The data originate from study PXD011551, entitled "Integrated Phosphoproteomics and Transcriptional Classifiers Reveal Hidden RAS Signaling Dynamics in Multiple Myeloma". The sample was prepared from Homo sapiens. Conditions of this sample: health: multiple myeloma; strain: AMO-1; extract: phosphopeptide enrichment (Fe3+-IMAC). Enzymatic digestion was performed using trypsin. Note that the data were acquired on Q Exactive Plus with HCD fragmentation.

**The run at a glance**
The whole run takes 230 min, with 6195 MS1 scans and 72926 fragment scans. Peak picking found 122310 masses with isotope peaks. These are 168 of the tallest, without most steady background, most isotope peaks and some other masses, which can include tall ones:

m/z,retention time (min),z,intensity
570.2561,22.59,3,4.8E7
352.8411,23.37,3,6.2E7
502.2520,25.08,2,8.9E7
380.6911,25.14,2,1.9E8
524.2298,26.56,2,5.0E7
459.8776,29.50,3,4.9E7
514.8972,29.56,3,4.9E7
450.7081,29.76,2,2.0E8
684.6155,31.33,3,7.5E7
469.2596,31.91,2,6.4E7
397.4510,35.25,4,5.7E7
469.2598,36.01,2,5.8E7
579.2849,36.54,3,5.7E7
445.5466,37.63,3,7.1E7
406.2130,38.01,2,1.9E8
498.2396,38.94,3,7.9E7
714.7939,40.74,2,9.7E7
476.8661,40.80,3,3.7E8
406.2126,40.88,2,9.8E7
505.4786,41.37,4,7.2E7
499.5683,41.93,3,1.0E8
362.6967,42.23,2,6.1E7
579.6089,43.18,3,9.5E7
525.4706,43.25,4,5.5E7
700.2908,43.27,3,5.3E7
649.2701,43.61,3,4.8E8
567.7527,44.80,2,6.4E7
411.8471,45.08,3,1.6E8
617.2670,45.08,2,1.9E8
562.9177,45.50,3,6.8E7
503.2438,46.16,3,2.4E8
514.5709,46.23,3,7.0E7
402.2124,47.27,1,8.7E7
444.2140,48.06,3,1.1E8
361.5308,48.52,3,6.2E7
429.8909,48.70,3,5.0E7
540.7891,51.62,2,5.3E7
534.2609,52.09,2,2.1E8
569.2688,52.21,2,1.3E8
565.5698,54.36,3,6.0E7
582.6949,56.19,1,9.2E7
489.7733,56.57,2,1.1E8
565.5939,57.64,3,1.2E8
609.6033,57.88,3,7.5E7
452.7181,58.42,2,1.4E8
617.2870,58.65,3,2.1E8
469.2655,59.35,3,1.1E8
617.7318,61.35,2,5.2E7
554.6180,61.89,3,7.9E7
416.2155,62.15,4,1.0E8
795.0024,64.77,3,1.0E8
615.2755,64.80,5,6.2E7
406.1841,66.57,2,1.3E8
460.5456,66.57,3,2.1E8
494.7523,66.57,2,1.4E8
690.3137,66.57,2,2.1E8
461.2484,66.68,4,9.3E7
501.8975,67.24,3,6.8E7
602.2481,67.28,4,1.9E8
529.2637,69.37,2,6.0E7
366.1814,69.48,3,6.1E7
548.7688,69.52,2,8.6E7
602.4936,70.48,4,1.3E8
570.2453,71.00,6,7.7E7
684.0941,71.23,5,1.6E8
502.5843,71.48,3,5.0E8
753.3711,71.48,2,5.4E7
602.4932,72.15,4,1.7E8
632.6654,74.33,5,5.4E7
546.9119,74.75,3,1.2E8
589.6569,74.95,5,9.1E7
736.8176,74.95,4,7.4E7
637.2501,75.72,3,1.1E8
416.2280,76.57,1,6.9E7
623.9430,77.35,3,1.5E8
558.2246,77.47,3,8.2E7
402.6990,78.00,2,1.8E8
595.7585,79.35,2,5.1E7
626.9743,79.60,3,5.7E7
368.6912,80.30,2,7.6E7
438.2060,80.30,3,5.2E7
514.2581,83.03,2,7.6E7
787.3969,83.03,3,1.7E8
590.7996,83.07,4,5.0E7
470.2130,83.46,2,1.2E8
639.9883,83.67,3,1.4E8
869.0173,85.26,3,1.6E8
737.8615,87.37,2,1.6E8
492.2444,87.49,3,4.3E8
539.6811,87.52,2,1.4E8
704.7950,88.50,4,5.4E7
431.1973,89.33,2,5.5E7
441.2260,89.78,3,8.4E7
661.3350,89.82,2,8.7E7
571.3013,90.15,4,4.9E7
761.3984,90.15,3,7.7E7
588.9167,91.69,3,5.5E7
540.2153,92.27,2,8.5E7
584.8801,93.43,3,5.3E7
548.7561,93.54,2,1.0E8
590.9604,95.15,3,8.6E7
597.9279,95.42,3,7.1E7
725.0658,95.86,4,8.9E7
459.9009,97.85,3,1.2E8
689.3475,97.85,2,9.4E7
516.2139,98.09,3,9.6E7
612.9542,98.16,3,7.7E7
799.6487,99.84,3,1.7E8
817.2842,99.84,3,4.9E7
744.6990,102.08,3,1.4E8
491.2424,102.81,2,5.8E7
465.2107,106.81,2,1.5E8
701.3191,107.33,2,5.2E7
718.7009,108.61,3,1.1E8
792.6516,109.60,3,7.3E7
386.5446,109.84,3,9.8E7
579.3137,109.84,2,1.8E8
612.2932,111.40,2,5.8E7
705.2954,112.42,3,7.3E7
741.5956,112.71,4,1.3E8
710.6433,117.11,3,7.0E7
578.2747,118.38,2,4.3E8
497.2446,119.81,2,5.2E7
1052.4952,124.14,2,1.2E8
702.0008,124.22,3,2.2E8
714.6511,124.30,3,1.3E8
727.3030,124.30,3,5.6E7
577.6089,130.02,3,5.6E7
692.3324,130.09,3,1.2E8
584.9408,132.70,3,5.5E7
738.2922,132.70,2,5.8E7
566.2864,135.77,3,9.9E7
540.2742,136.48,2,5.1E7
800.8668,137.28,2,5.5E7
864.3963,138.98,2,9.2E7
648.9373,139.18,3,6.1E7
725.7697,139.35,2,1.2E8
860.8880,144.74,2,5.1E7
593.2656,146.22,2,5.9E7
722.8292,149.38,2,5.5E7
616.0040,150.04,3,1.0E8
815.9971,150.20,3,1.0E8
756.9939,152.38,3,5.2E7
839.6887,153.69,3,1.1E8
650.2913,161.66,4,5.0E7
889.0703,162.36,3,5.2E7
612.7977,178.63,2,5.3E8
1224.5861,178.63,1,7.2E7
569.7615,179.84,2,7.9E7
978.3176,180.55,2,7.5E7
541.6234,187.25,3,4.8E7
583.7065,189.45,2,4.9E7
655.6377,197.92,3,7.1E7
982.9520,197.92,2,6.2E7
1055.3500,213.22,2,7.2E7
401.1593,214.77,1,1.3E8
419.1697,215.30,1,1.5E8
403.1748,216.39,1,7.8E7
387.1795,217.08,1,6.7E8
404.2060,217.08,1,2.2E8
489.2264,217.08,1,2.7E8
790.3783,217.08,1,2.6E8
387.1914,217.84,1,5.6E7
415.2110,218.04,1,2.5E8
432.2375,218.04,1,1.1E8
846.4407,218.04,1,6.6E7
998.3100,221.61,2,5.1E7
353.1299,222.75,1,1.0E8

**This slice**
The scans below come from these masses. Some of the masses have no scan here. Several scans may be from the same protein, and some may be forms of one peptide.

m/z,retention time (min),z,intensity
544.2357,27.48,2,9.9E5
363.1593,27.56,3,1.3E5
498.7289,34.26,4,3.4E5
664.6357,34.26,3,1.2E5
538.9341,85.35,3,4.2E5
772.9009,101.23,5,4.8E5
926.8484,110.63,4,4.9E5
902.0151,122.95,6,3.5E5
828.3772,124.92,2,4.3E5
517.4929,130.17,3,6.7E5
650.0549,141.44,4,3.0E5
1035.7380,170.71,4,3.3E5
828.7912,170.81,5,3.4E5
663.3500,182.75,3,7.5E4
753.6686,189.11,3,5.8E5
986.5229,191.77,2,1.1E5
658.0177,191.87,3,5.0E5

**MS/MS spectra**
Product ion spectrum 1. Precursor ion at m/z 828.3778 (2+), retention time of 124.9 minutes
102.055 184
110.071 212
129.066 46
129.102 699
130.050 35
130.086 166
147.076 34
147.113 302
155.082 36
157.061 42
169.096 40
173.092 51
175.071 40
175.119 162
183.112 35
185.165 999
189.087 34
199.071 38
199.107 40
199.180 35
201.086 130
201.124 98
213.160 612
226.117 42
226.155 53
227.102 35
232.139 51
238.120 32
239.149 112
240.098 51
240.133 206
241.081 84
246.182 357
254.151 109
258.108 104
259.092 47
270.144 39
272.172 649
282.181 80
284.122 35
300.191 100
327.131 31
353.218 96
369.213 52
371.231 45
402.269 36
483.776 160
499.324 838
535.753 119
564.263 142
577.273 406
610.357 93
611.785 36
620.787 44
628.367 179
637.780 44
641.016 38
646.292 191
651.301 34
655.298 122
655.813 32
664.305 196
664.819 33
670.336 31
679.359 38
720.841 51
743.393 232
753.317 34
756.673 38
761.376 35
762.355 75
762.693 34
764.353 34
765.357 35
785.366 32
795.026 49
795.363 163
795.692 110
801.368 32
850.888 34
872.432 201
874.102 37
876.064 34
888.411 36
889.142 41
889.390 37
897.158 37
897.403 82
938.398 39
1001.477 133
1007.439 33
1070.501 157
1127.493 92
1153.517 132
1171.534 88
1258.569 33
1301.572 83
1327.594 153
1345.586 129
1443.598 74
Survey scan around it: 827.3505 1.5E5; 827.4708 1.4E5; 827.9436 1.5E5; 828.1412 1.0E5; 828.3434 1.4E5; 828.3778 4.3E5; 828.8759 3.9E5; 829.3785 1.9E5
Leading candidate: VLSSTS[Phospho]EEDEPGVVK
Conf.: probable, 95%
Protein: Nuclear receptor coactivator 7 (NCOA7, Q8NI08)
Assignments:
185.165 a2+
499.324 y5+
129.102 y1-H2O+
213.160 b2+
246.182 y2+
147.113 y1+
743.393 y7+
872.432 y8+
102.055 Imm-E
628.367 y6+
130.086 y1-NH3+
1070.501 y10-H3PO4+
1001.477 y9+
535.753 y10-H3PO4++
254.151 internal-PGV
300.191 b3+
201.124 internal-LS
353.218 internal-PGVV
610.357 y6-H2O+
241.081 internal-EE-H2O
282.181 b3-H2O+
1443.598 y13+
369.213 b4-H2O+
259.092 internal-EE
157.061 internal-SS-H2O
199.107 internal-EP-CO
175.071 internal-SS
155.082 internal-PG
402.269 y4+
183.112 internal-LS-H2O
284.122 internal-EPG
227.102 internal-EP
147.076 internal-SS-CO
189.087 internal-ST
1258.569 y12-H3PO4+

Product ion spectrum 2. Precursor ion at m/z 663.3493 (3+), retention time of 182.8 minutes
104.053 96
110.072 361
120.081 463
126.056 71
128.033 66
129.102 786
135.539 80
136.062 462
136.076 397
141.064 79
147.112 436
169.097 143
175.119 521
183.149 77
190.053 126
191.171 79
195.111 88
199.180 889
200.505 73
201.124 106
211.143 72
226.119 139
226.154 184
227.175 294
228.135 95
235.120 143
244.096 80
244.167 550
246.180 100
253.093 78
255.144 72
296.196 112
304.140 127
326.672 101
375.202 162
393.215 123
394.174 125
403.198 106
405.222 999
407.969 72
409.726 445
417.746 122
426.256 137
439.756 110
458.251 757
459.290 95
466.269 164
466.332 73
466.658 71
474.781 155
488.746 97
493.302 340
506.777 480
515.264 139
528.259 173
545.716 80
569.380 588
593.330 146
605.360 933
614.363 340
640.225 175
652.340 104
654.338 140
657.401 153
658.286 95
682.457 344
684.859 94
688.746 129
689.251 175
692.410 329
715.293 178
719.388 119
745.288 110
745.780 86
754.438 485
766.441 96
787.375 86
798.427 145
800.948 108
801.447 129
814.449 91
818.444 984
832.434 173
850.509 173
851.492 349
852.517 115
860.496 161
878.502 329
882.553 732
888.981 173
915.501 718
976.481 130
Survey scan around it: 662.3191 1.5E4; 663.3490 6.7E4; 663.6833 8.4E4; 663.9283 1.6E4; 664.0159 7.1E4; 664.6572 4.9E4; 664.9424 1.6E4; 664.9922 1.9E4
Leading candidate: LLS[Phospho]PLRDTPPPQSLM[Oxidation]VK
Conf.: secure, 98%
Protein: AF4/FMR2 family member 1 (AFF1, P51825)
Assignments:
818.444 y7+
199.180 a2+
129.102 y1-H2O+
458.251 y8++
915.501 y8+
506.777 y9++
409.726 y7++
147.112 y1+
851.492 y8-CH4SO+
878.502 b8-H3PO4+
227.175 b2+
888.981 y16-H3PO4++
375.202 y3-H2O+
474.781 y9-CH4SO++
593.330 y5+
426.256 y8-CH4SO++
976.481 b8+
394.174 b3+
393.215 y3+
296.196 b3-H3PO4+
439.756 b8-H3PO4++
246.180 y2+
488.746 b8++
104.053 Imm-M

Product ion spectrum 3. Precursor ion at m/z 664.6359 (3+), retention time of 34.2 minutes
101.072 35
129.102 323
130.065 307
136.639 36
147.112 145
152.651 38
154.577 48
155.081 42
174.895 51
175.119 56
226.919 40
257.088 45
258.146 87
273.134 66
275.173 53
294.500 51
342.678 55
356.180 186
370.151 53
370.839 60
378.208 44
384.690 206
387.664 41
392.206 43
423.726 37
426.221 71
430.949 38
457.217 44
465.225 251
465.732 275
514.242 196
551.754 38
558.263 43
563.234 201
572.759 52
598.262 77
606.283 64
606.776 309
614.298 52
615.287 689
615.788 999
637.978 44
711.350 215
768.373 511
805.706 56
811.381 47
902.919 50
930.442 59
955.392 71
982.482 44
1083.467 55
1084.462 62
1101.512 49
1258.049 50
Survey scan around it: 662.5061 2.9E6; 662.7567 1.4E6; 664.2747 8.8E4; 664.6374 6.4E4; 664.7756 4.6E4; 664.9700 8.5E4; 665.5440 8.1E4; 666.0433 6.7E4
Leading candidate: KRSNS[Phospho]EVEDVGPTSHNR
Conf.: uncertain, 55%
Also possible: KRS[Phospho]NSEVEDVGPTSHNR (uncertain, 40%)
The site of the modification is ambiguous.
Protein: Probable ATP-dependent RNA helicase DDX10 (DDX10, Q13206)
Assignments (best match):
768.373 y7+
711.350 y6+
384.690 y7++
563.234 b9++
514.242 b9-H3PO4++
356.180 y6++
426.221 y3+
175.119 y1+
342.678 b6-H3PO4++
614.298 y5+
982.482 y9+
392.206 b7-H3PO4++

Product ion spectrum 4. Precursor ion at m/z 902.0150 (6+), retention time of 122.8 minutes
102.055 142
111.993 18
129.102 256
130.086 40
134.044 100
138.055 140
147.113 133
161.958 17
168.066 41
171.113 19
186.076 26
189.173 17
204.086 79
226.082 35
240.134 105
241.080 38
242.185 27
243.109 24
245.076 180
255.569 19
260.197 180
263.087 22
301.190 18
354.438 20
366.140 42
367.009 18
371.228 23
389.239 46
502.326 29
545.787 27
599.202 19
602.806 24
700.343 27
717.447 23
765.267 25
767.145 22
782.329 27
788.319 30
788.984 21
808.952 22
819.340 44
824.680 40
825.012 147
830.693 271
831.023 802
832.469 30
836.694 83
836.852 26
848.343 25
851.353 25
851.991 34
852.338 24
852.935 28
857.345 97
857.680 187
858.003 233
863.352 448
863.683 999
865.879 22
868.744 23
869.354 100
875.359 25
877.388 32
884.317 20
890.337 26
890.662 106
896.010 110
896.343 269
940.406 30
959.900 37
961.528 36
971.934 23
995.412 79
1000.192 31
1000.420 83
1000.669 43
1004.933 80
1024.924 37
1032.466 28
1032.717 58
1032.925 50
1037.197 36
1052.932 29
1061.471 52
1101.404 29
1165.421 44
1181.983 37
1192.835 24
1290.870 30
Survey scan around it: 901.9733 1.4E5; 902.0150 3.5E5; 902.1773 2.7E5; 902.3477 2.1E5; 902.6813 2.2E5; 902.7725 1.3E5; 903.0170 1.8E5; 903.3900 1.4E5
Leading candidate: no confident match

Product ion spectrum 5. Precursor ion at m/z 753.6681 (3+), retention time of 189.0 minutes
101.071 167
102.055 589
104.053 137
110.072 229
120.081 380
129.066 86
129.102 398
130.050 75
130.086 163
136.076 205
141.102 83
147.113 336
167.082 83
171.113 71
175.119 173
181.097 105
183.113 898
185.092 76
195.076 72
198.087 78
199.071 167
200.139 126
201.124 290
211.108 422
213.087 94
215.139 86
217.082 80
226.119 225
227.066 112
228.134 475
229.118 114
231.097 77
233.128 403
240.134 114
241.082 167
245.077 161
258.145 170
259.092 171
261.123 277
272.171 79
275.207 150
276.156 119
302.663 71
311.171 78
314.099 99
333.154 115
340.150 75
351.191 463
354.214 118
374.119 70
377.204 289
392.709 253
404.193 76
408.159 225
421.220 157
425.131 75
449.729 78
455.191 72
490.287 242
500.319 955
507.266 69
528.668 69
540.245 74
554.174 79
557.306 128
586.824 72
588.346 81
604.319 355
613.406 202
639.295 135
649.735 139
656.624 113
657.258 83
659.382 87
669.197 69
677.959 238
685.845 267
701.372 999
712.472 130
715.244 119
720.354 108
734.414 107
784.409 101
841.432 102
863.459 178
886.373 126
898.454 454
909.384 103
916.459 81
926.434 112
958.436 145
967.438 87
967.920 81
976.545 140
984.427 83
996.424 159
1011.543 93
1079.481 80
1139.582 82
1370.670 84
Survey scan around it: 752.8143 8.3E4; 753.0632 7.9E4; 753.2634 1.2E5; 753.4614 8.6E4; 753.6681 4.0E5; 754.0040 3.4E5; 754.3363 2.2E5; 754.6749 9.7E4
Leading candidate: INPYM[Oxidation]SS[Phospho]PC[Carbamidomethyl]HIEMILTEK
Conf.: probable, 95%
Protein: Large ribosomal subunit protein uL22 (RPL17, P18621)
Assignments:
102.055 Imm-E
228.134 b2+
211.108 b2-NH3+
129.102 y1-H2O+
147.113 y1+
377.204 y3+
685.845 y11++
490.287 y4+
677.959 y16+++
110.072 Imm-H
408.159 internal-PYM[Oxidation]
136.076 Imm-Y
863.459 y7+
258.145 y2-H2O+
130.086 y1-NH3+
976.545 y8+
104.053 Imm-M
557.306 y9++
200.139 a2+
886.373 y14++
276.156 y2+
720.354 y12-H3PO4++
734.414 y6+
967.438 y16-H3PO4++
1370.670 y11+
967.920 y15++

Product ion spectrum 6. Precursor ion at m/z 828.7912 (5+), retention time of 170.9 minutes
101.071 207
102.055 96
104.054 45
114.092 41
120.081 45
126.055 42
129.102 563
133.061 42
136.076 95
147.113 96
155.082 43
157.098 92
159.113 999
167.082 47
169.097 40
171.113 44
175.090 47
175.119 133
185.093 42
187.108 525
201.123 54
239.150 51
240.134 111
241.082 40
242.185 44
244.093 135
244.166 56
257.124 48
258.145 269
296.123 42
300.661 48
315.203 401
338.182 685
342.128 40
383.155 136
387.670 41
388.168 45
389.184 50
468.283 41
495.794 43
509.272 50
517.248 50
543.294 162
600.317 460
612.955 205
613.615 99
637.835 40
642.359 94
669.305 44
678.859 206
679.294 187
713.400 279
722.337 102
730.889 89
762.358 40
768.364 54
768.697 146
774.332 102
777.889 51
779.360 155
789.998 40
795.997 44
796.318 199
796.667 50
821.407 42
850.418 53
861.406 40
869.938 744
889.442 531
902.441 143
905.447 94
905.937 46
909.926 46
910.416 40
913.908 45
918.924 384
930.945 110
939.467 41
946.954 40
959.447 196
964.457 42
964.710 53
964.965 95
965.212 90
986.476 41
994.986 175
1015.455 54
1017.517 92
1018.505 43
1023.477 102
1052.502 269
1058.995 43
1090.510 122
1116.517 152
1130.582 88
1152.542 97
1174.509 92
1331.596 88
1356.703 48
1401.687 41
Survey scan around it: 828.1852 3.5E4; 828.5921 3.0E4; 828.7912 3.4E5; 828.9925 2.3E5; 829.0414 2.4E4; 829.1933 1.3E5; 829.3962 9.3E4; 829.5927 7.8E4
Leading candidate: SVAMQQKPTAYVRPMDGQDQAPSES[Phospho]PELKPLPEDYR picked at isotope +1
Conf.: probable, 90%
Also possible: SVAMQQKPTAYVRPMDGQDQAPS[Phospho]ESPELKPLPEDYR picked at isotope +1 (outside chance, 5%)
The site of the modification is ambiguous.
Protein: AF4/FMR2 family member 1 (AFF1, P51825)
Assignments (best match):
159.113 a2+
869.938 y15-H3PO4++
338.182 y2+
889.442 y7+
187.108 b2+
918.924 y15++
258.145 b3+
1052.502 b19++
101.071 Imm-Q
678.859 y11++
612.955 y15+++
679.294 y5+
994.986 b18++
779.360 y20+++
1116.517 b20++
768.697 b21+++ 13C
902.441 b16++
244.093 internal-QD
175.119 y1+
1090.510 y28+++
240.134 b3-H2O+
930.945 b17++
102.055 Imm-E
136.076 Imm-Y
905.447 y16-H3PO4++
157.098 internal-PS-CO
1017.517 y8+
730.889 b13++
1331.596 y23-NH3++
768.364 b21+++
777.889 y13-H3PO4++
389.184 b4+
509.272 y8++
517.248 b5+
257.124 internal-QQ
1356.703 y11+
167.082 internal-PS-H2O
909.926 y15-H2O++
104.054 Imm-M
242.185 internal-LK
171.113 internal-VA
821.407 y14-H3PO4++
185.093 internal-PS
468.283 internal-PELK
986.476 b18-NH3++
861.406 y14-H2O++
342.128 internal-PED
169.097 b2-H2O+
910.416 y15-NH3++
762.358 y12++

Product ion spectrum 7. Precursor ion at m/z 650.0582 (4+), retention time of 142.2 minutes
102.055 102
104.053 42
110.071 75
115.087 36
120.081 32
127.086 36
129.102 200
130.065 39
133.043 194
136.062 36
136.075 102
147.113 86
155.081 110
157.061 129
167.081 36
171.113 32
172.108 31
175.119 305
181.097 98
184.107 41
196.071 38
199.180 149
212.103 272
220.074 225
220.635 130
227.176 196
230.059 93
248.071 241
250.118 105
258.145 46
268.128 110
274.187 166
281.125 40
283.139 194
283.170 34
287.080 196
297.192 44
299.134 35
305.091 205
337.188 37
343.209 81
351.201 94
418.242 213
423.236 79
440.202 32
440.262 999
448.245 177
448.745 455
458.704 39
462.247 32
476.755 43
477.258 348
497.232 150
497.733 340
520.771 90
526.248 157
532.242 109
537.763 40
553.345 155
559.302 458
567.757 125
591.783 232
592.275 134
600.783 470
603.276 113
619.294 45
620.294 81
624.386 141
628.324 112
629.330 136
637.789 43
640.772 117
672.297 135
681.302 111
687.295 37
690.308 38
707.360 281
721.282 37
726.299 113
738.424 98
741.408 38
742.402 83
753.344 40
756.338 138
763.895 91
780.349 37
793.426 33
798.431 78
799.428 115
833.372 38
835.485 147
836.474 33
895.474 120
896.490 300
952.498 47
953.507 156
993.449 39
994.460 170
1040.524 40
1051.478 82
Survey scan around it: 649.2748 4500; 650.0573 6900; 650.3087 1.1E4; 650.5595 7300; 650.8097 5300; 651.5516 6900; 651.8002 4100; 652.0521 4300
Leading candidate: AS[Phospho]PGHSPHYFAASSPTSPNALPPAR
Conf.: uncertain, 45%
Also possible: ASPGHS[Phospho]PHYFAASSPTSPNALPPAR (uncertain, 45%)
The site of the modification is ambiguous.
Protein: Nuclear pore membrane glycoprotein 210 (NUP210, Q8TEM1)
Assignments (best match):
440.262 y4+
175.119 y1+
418.242 y8++
283.139 internal-PNA
553.345 y5+
497.232 internal-PTSPN
835.485 y8+
624.386 y6+
220.635 y4++
567.757 b11-H3PO4++
603.276 b12-H3PO4++
532.242 b10-H3PO4++
136.075 Imm-Y
738.424 y7+
343.209 y3+
423.236 y4-NH3+
110.071 Imm-H
281.125 internal-SPN-H2O
753.344 b8-H3PO4+
458.704 b9-H3PO4++
690.308 b14-H3PO4++
299.134 internal-SPN
120.081 Imm-F
172.108 y3++

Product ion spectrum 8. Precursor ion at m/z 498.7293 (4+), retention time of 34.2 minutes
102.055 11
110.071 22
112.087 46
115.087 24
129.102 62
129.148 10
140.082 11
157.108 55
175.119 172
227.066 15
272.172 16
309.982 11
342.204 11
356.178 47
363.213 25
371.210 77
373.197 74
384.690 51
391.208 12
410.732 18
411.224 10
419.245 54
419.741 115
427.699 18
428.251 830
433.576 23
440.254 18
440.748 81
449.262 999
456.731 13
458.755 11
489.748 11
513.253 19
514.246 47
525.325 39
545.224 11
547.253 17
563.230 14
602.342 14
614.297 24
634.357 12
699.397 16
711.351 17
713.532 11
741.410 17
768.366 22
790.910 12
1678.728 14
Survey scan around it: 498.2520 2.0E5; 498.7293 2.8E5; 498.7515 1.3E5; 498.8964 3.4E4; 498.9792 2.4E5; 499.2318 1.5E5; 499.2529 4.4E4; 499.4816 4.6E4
Leading candidate: KRSNS[Phospho]EVEDVGPTSHNR
Conf.: uncertain, 50%
Also possible: KRS[Phospho]NSEVEDVGPTSHNR (uncertain, 40%)
The site of the modification is ambiguous.
Protein: Probable ATP-dependent RNA helicase DDX10 (DDX10, Q13206)
Assignments (best match):
175.119 y1+
157.108 y1-H2O+
384.690 y7++
356.178 y6++
514.246 b9-H3PO4++
112.087 Imm-R-NH3
614.297 y5+
110.071 Imm-H
768.366 y7+
513.253 y4+
711.351 y6+
547.253 y10-H2O++
563.230 b9++
456.731 b8-H3PO4++
102.055 Imm-E

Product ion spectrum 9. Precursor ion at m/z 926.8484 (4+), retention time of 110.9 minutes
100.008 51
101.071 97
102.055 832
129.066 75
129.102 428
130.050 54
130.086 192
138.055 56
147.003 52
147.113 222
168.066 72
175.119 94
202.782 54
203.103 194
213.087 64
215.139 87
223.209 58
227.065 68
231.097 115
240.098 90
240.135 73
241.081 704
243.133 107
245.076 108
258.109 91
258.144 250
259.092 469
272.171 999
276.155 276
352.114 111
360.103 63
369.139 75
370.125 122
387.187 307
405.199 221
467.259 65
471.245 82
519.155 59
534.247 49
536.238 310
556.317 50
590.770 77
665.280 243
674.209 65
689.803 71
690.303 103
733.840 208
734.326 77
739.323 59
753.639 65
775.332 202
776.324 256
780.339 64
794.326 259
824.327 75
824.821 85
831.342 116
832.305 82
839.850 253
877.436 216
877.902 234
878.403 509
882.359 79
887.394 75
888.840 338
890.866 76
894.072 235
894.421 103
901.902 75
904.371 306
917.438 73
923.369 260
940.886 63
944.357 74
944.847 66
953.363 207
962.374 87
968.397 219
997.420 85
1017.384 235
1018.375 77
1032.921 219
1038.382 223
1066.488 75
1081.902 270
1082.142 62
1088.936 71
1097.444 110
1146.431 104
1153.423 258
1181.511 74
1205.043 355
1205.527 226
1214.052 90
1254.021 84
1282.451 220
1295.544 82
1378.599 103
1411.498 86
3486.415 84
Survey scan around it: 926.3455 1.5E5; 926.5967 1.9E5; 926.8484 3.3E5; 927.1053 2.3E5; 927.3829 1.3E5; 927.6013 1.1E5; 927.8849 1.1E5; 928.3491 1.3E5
Leading candidate: LEGTEHRQDNDT[Phospho]GNEEQEEEEDDEEEMEEK picked at isotope +2
Conf.: secure, 99%
Protein: Probable ATP-dependent RNA helicase DDX10 (DDX10, Q13206)
Assignments:
102.055 Imm-E
241.081 internal-EE-H2O
259.092 internal-EE
129.102 y1-H2O+
888.840 b15++
536.238 y4+
387.187 y3-H2O+
904.371 b16-H3PO4++
276.155 y2+
1081.902 b18++
923.369 y7+
794.326 y6+
1153.423 y9+
776.324 y6-H2O+
839.850 b15-H3PO4++
258.144 y2-H2O+
665.280 y5+
1017.384 b17++
1038.382 y8+
147.113 y1+
405.199 y3+
1282.451 y10+
1032.921 b18-H3PO4++
968.397 b17-H3PO4++
953.363 b16++
775.332 b14-H3PO4++
203.103 y3++
130.086 y1-NH3+
231.097 internal-TE
1097.444 b19-H3PO4++
245.076 internal-ED
243.133 b2+
1146.431 b19++
690.303 b12-H3PO4++ 13C
1378.599 b12-H3PO4+
101.071 Imm-Q
258.109 internal-EQ
240.098 internal-EQ-H2O
215.139 a2+
1411.498 y11+
824.821 b14++ 13C
1295.544 b11+
590.770 b10++
824.327 b14++
1066.488 b9+
944.357 b16-H2O++
689.803 b12-H3PO4++
227.065 internal-ED-H2O
944.847 b16-NH3++
213.087 internal-TE-H2O
360.103 internal-EDD

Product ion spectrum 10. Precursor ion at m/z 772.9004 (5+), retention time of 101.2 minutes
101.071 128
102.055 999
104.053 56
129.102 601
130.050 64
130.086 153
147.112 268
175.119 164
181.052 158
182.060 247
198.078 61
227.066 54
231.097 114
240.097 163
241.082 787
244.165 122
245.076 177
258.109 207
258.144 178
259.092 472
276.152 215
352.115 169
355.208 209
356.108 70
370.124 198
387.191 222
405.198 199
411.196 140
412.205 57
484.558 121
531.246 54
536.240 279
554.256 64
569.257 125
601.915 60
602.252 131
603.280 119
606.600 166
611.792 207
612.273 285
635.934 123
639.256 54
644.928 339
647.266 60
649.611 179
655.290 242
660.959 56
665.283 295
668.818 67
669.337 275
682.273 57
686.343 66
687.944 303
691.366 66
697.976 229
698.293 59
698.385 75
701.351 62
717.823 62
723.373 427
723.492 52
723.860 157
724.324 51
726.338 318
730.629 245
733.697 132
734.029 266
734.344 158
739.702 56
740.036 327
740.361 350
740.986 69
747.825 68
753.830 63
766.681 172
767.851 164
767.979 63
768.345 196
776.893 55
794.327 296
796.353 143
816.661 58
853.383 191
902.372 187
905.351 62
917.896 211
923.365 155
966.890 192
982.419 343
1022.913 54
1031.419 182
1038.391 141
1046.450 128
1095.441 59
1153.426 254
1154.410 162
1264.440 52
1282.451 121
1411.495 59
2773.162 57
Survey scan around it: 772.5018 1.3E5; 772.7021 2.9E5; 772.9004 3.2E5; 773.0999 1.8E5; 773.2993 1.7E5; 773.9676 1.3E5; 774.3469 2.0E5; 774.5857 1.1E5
Leading candidate: RLEGTEHRQDNDT[Phospho]GNEEQEEEEDDEEEMEEK picked at isotope +2
Conf.: secure, 99%
Protein: Probable ATP-dependent RNA helicase DDX10 (DDX10, Q13206)
Assignments:
102.055 Imm-E
129.102 y1-H2O+
982.419 b17-H3PO4++
644.928 b16+++
726.338 b12++
687.944 b17+++
794.327 y6+
665.283 y5+
536.240 y4+
147.112 y1+
1153.426 y9+
730.629 b18+++
387.191 y3-H2O+
276.152 y2+
917.896 b16-H3PO4++
611.792 b10++
405.198 y3+
966.890 b16++
853.383 b15-H3PO4++
902.372 b15++
1031.419 b17++
258.144 y2-H2O+
767.851 b13-H3PO4++
923.365 y7+
130.086 y1-NH3+
796.353 b14-H3PO4++
1038.391 y8+
602.252 b15+++ 13C
1046.450 b18-H3PO4++
101.071 Imm-Q
484.558 b12+++
1282.451 y10+
603.280 b10-NH3++
668.818 b11++
686.343 b6+
905.351 y7-H2O+
717.823 b12-NH3++
647.266 y5-H2O+
601.915 b15+++
1411.495 y11+
1095.441 b18++
816.661 b20+++
412.205 b7++
104.053 Imm-M
1022.913 b17-NH3++
1264.440 y10-H2O+

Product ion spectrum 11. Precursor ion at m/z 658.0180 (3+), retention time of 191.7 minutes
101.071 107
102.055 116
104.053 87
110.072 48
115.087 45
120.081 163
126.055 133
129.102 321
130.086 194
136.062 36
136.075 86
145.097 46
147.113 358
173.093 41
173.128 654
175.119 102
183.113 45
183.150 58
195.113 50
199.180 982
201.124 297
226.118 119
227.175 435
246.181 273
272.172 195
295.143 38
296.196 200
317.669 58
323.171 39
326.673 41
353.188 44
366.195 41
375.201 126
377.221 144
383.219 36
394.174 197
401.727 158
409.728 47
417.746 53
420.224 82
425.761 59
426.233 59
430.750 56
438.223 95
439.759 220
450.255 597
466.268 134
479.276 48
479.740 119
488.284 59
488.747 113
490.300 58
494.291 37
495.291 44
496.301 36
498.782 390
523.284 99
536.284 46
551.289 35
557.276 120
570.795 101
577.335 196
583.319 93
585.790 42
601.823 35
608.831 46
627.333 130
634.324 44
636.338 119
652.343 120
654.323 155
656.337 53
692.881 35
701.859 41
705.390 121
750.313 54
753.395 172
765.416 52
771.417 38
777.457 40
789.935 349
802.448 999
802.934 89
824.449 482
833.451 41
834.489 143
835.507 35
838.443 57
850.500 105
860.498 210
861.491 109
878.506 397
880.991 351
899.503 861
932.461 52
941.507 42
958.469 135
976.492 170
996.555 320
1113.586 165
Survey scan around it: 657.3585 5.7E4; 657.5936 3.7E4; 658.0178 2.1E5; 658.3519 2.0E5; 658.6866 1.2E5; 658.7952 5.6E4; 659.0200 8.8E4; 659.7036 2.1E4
Relative to scan 2, the neutral mass is about 15.99 Da lighter. Recurring here: scan 2's b2+, b3+, b8+, b8++, y1+ and y2+. Moved by the same mass, divided by the ion's charge: scan 2's y3+ to 377.221, y5+ to 577.335, y7+ to 802.448, y7++ to 401.727, y8+ to 899.503.
Leading candidate: LLS[Phospho]PLRDTPPPQSLMVK
Conf.: secure, 99%
Protein: AF4/FMR2 family member 1 (AFF1, P51825)
Assignments:
802.448 y7+
199.180 a2+
899.503 y8+
173.128 internal-SL-CO
450.255 y8++
824.449 y15-H3PO4++
227.175 b2+
878.506 b8-H3PO4+
498.782 y9++
147.113 y1+
880.991 y16-H3PO4++
789.935 y14++
129.102 y1-H2O+
996.555 y9+
201.124 internal-SL
246.181 y2+
439.759 b8-H3PO4++
296.196 b3-H3PO4+
394.174 b3+
577.335 y5+
130.086 y1-NH3+
976.492 b8+
401.727 y7++
654.323 internal-PPQSLM
377.221 y3+
958.469 b8-H2O+
705.390 y6+
557.276 internal-PQSLM
652.343 precursor-NH3+++
226.118 internal-PQ
479.740 b8-H2O++
488.747 b8++
101.071 Imm-Q
523.284 internal-PPQSL
438.223 b7++
583.319 internal-PLRDT
104.053 Imm-M
420.224 internal-PPPQ
488.284 b9-H3PO4++
426.233 internal-PQSL
490.300 y4+
195.113 internal-PP
183.113 internal-SL-H2O
634.324 b11++
777.457 b7-H3PO4+
323.171 internal-PPQ
692.881 b13-H3PO4++

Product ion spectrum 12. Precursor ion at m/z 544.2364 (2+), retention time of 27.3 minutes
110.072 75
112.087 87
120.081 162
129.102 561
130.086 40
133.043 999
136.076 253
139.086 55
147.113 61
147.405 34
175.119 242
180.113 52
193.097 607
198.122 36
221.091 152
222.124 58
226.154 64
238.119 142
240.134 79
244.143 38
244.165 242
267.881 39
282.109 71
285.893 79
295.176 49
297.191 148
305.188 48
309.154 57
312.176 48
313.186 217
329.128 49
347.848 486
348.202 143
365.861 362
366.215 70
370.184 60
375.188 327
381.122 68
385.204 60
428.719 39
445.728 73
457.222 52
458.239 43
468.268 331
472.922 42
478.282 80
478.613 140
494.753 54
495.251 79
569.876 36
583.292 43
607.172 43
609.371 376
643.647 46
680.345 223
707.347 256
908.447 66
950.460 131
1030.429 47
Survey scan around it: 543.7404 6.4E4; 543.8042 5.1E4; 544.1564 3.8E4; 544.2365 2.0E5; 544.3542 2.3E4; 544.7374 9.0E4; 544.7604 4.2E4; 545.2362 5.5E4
Leading candidate: GYC[Carbamidomethyl]PAKS[Phospho]PK
Conf.: secure, 99%
Protein: AF4/FMR2 family member 1 (AFF1, P51825)
Assignments:
133.043 Imm-C(cam)
193.097 a2+
129.102 y1-H2O+
609.371 y6-H3PO4+
707.347 y6+
136.076 Imm-Y
244.165 y2+
313.186 y3-H3PO4+
221.091 b2+
297.191 internal-PAK
495.251 precursor-H3PO4++
381.122 b3+
226.154 y2-H2O+
147.113 y1+
385.204 y7-H3PO4++
457.222 internal-C[Carbamidomethyl]PAK
329.128 internal-C[Carbamidomethyl]PA
305.188 y6-H3PO4++
130.086 y1-NH3+

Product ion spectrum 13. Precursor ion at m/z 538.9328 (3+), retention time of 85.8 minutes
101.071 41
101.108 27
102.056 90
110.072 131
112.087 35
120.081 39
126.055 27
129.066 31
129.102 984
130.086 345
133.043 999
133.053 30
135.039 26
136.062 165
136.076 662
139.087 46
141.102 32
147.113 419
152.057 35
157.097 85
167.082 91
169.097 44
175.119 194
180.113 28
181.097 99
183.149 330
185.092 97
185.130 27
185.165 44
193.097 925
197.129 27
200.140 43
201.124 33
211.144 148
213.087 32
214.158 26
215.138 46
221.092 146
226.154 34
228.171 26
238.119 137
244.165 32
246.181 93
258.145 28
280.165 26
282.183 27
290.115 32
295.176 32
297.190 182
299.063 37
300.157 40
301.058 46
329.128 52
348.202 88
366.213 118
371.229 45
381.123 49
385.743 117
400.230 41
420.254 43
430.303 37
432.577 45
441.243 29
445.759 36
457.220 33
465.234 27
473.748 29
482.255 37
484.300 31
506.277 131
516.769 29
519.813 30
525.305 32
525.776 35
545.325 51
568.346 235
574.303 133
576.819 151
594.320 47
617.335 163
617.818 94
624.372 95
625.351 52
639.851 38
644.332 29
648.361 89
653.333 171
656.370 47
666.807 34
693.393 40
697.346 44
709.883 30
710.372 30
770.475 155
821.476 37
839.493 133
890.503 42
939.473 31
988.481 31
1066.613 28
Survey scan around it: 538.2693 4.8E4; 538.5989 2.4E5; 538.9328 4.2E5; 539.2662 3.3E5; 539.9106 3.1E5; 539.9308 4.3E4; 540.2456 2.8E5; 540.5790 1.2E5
Leading candidate: GYC[Carbamidomethyl]PAKS[Phospho]PKDLAVK picked at isotope +1
Conf.: secure, 99%
Protein: AF4/FMR2 family member 1 (AFF1, P51825)
Assignments:
133.043 Imm-C(cam)
129.102 y1-H2O+
193.097 a2+
136.076 Imm-Y
147.113 y1+
130.086 y1-NH3+
568.346 y11-H3PO4++
297.190 internal-PAK
617.335 y11++
770.475 y7+
221.092 b2+
839.493 y8-H3PO4+
385.743 y7++
624.372 internal-PKDLAV
246.181 y2+
648.361 y12-H3PO4++
329.128 internal-C[Carbamidomethyl]PA
545.325 y5+
381.123 b3+
697.346 y12++
420.254 y8-H3PO4++
300.157 internal-DLA
430.303 y4+
457.220 internal-C[Carbamidomethyl]PAK
525.305 internal-PKDLA
484.300 y9-H3PO4++
465.234 y12+++
101.108 Imm-K
228.171 y2-H2O+

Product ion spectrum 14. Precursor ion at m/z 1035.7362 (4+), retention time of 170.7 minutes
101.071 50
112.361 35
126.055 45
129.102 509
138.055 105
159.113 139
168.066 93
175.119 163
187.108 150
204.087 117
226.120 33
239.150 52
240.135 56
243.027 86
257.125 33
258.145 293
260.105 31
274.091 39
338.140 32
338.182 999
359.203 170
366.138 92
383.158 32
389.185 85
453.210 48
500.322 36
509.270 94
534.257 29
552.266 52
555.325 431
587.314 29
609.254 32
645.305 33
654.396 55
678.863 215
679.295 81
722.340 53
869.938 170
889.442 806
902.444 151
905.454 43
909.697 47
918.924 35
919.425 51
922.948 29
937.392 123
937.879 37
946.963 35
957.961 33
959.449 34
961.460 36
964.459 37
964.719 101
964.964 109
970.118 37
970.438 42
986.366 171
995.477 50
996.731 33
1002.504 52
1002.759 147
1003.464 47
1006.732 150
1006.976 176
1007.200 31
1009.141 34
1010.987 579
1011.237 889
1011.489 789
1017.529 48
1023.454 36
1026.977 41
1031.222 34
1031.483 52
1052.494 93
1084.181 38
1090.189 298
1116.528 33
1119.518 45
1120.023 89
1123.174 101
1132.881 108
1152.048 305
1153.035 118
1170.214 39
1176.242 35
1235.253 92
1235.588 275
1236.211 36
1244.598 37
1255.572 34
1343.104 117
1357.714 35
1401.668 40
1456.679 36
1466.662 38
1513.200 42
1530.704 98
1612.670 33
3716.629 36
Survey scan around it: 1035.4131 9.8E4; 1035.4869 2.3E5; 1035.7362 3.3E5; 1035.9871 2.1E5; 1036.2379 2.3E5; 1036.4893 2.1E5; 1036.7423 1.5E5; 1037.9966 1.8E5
Leading candidate: SVAMQQKPTAYVRPMDGQDQAPSES[Phospho]PELKPLPEDYR picked at isotope +1
Conf.: favoured, 70%
Also possible: SVAMQQKPTAYVRPMDGQDQAPS[Phospho]ESPELKPLPEDYR picked at isotope +1 (outside chance, 15%)
The site of the modification is ambiguous.
Protein: AF4/FMR2 family member 1 (AFF1, P51825)
Assignments (best match):
338.182 y2+
1011.237 precursor-H3PO4++++ 13C
889.442 y7+
1011.489 precursor-H3PO4++++ 13C2
1010.987 precursor-H3PO4++++
1152.048 b21++
258.145 b3+
1235.588 b23-NH3++
678.863 y11++
869.938 y15-H3PO4++
175.119 y1+
902.444 b16++
187.108 b2+
159.113 a2+
509.270 y8++
1052.494 b19++
389.185 b4+
679.295 y5+
240.135 b3-H2O+
552.266 internal-PLPED
919.425 y15++ 13C
101.071 Imm-Q
1017.529 y8+
453.210 y3+
905.454 y16-H3PO4++
1084.181 b29+++
918.924 y15++
1031.222 precursor-NH3++++
257.125 internal-QQ
1116.528 b20++
645.305 b6+
260.105 internal-MQ

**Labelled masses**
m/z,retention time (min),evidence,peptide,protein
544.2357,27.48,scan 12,GYC[Carbamidomethyl]PAKS[Phospho]PK,AFF1
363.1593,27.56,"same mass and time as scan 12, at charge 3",GYC[Carbamidomethyl]PAKS[Phospho]PK,AFF1
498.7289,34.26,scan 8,KRSNS[Phospho]EVEDVGPTSHNR (site uncertain),DDX10
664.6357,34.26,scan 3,KRSNS[Phospho]EVEDVGPTSHNR (site uncertain),DDX10
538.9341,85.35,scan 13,GYC[Carbamidomethyl]PAKS[Phospho]PKDLAVK picked at isotope +1,AFF1
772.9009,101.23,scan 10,RLEGTEHRQDNDT[Phospho]GNEEQEEEEDDEEEMEEK picked at isotope +2,DDX10
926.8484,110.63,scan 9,LEGTEHRQDNDT[Phospho]GNEEQEEEEDDEEEMEEK picked at isotope +2,DDX10
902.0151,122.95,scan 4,not assigned,-
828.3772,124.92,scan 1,VLSSTS[Phospho]EEDEPGVVK,NCOA7
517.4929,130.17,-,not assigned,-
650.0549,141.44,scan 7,AS[Phospho]PGHSPHYFAASSPTSPNALPPAR (site uncertain),NUP210
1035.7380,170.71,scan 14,SVAMQQKPTAYVRPMDGQDQAPSES[Phospho]PELKPLPEDYR picked at isotope +1 (site uncertain),AFF1
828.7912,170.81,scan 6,SVAMQQKPTAYVRPMDGQDQAPSES[Phospho]PELKPLPEDYR picked at isotope +1 (site uncertain),AFF1
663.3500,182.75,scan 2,LLS[Phospho]PLRDTPPPQSLM[Oxidation]VK,AFF1
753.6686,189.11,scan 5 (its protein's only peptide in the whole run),INPYM[Oxidation]SS[Phospho]PC[Carbamidomethyl]HIEMILTEK,RPL17 (rests on one peptide)
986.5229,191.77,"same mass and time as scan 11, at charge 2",LLS[Phospho]PLRDTPPPQSLMVK,AFF1
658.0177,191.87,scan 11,LLS[Phospho]PLRDTPPPQSLMVK,AFF1

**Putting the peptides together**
- Scans 2, 6, 11, 12, 13 and 14: 4 peptides of AF4/FMR2 family member 1 (AFF1, P51825). These scans cover residues 239-252, 283-318 and 748-764 of its 1210 residues.
- Scans 3, 8, 9 and 10: 3 peptides of Probable ATP-dependent RNA helicase DDX10 (DDX10, Q13206). These scans cover residues 565-595 and 827-843 of its 875 residues.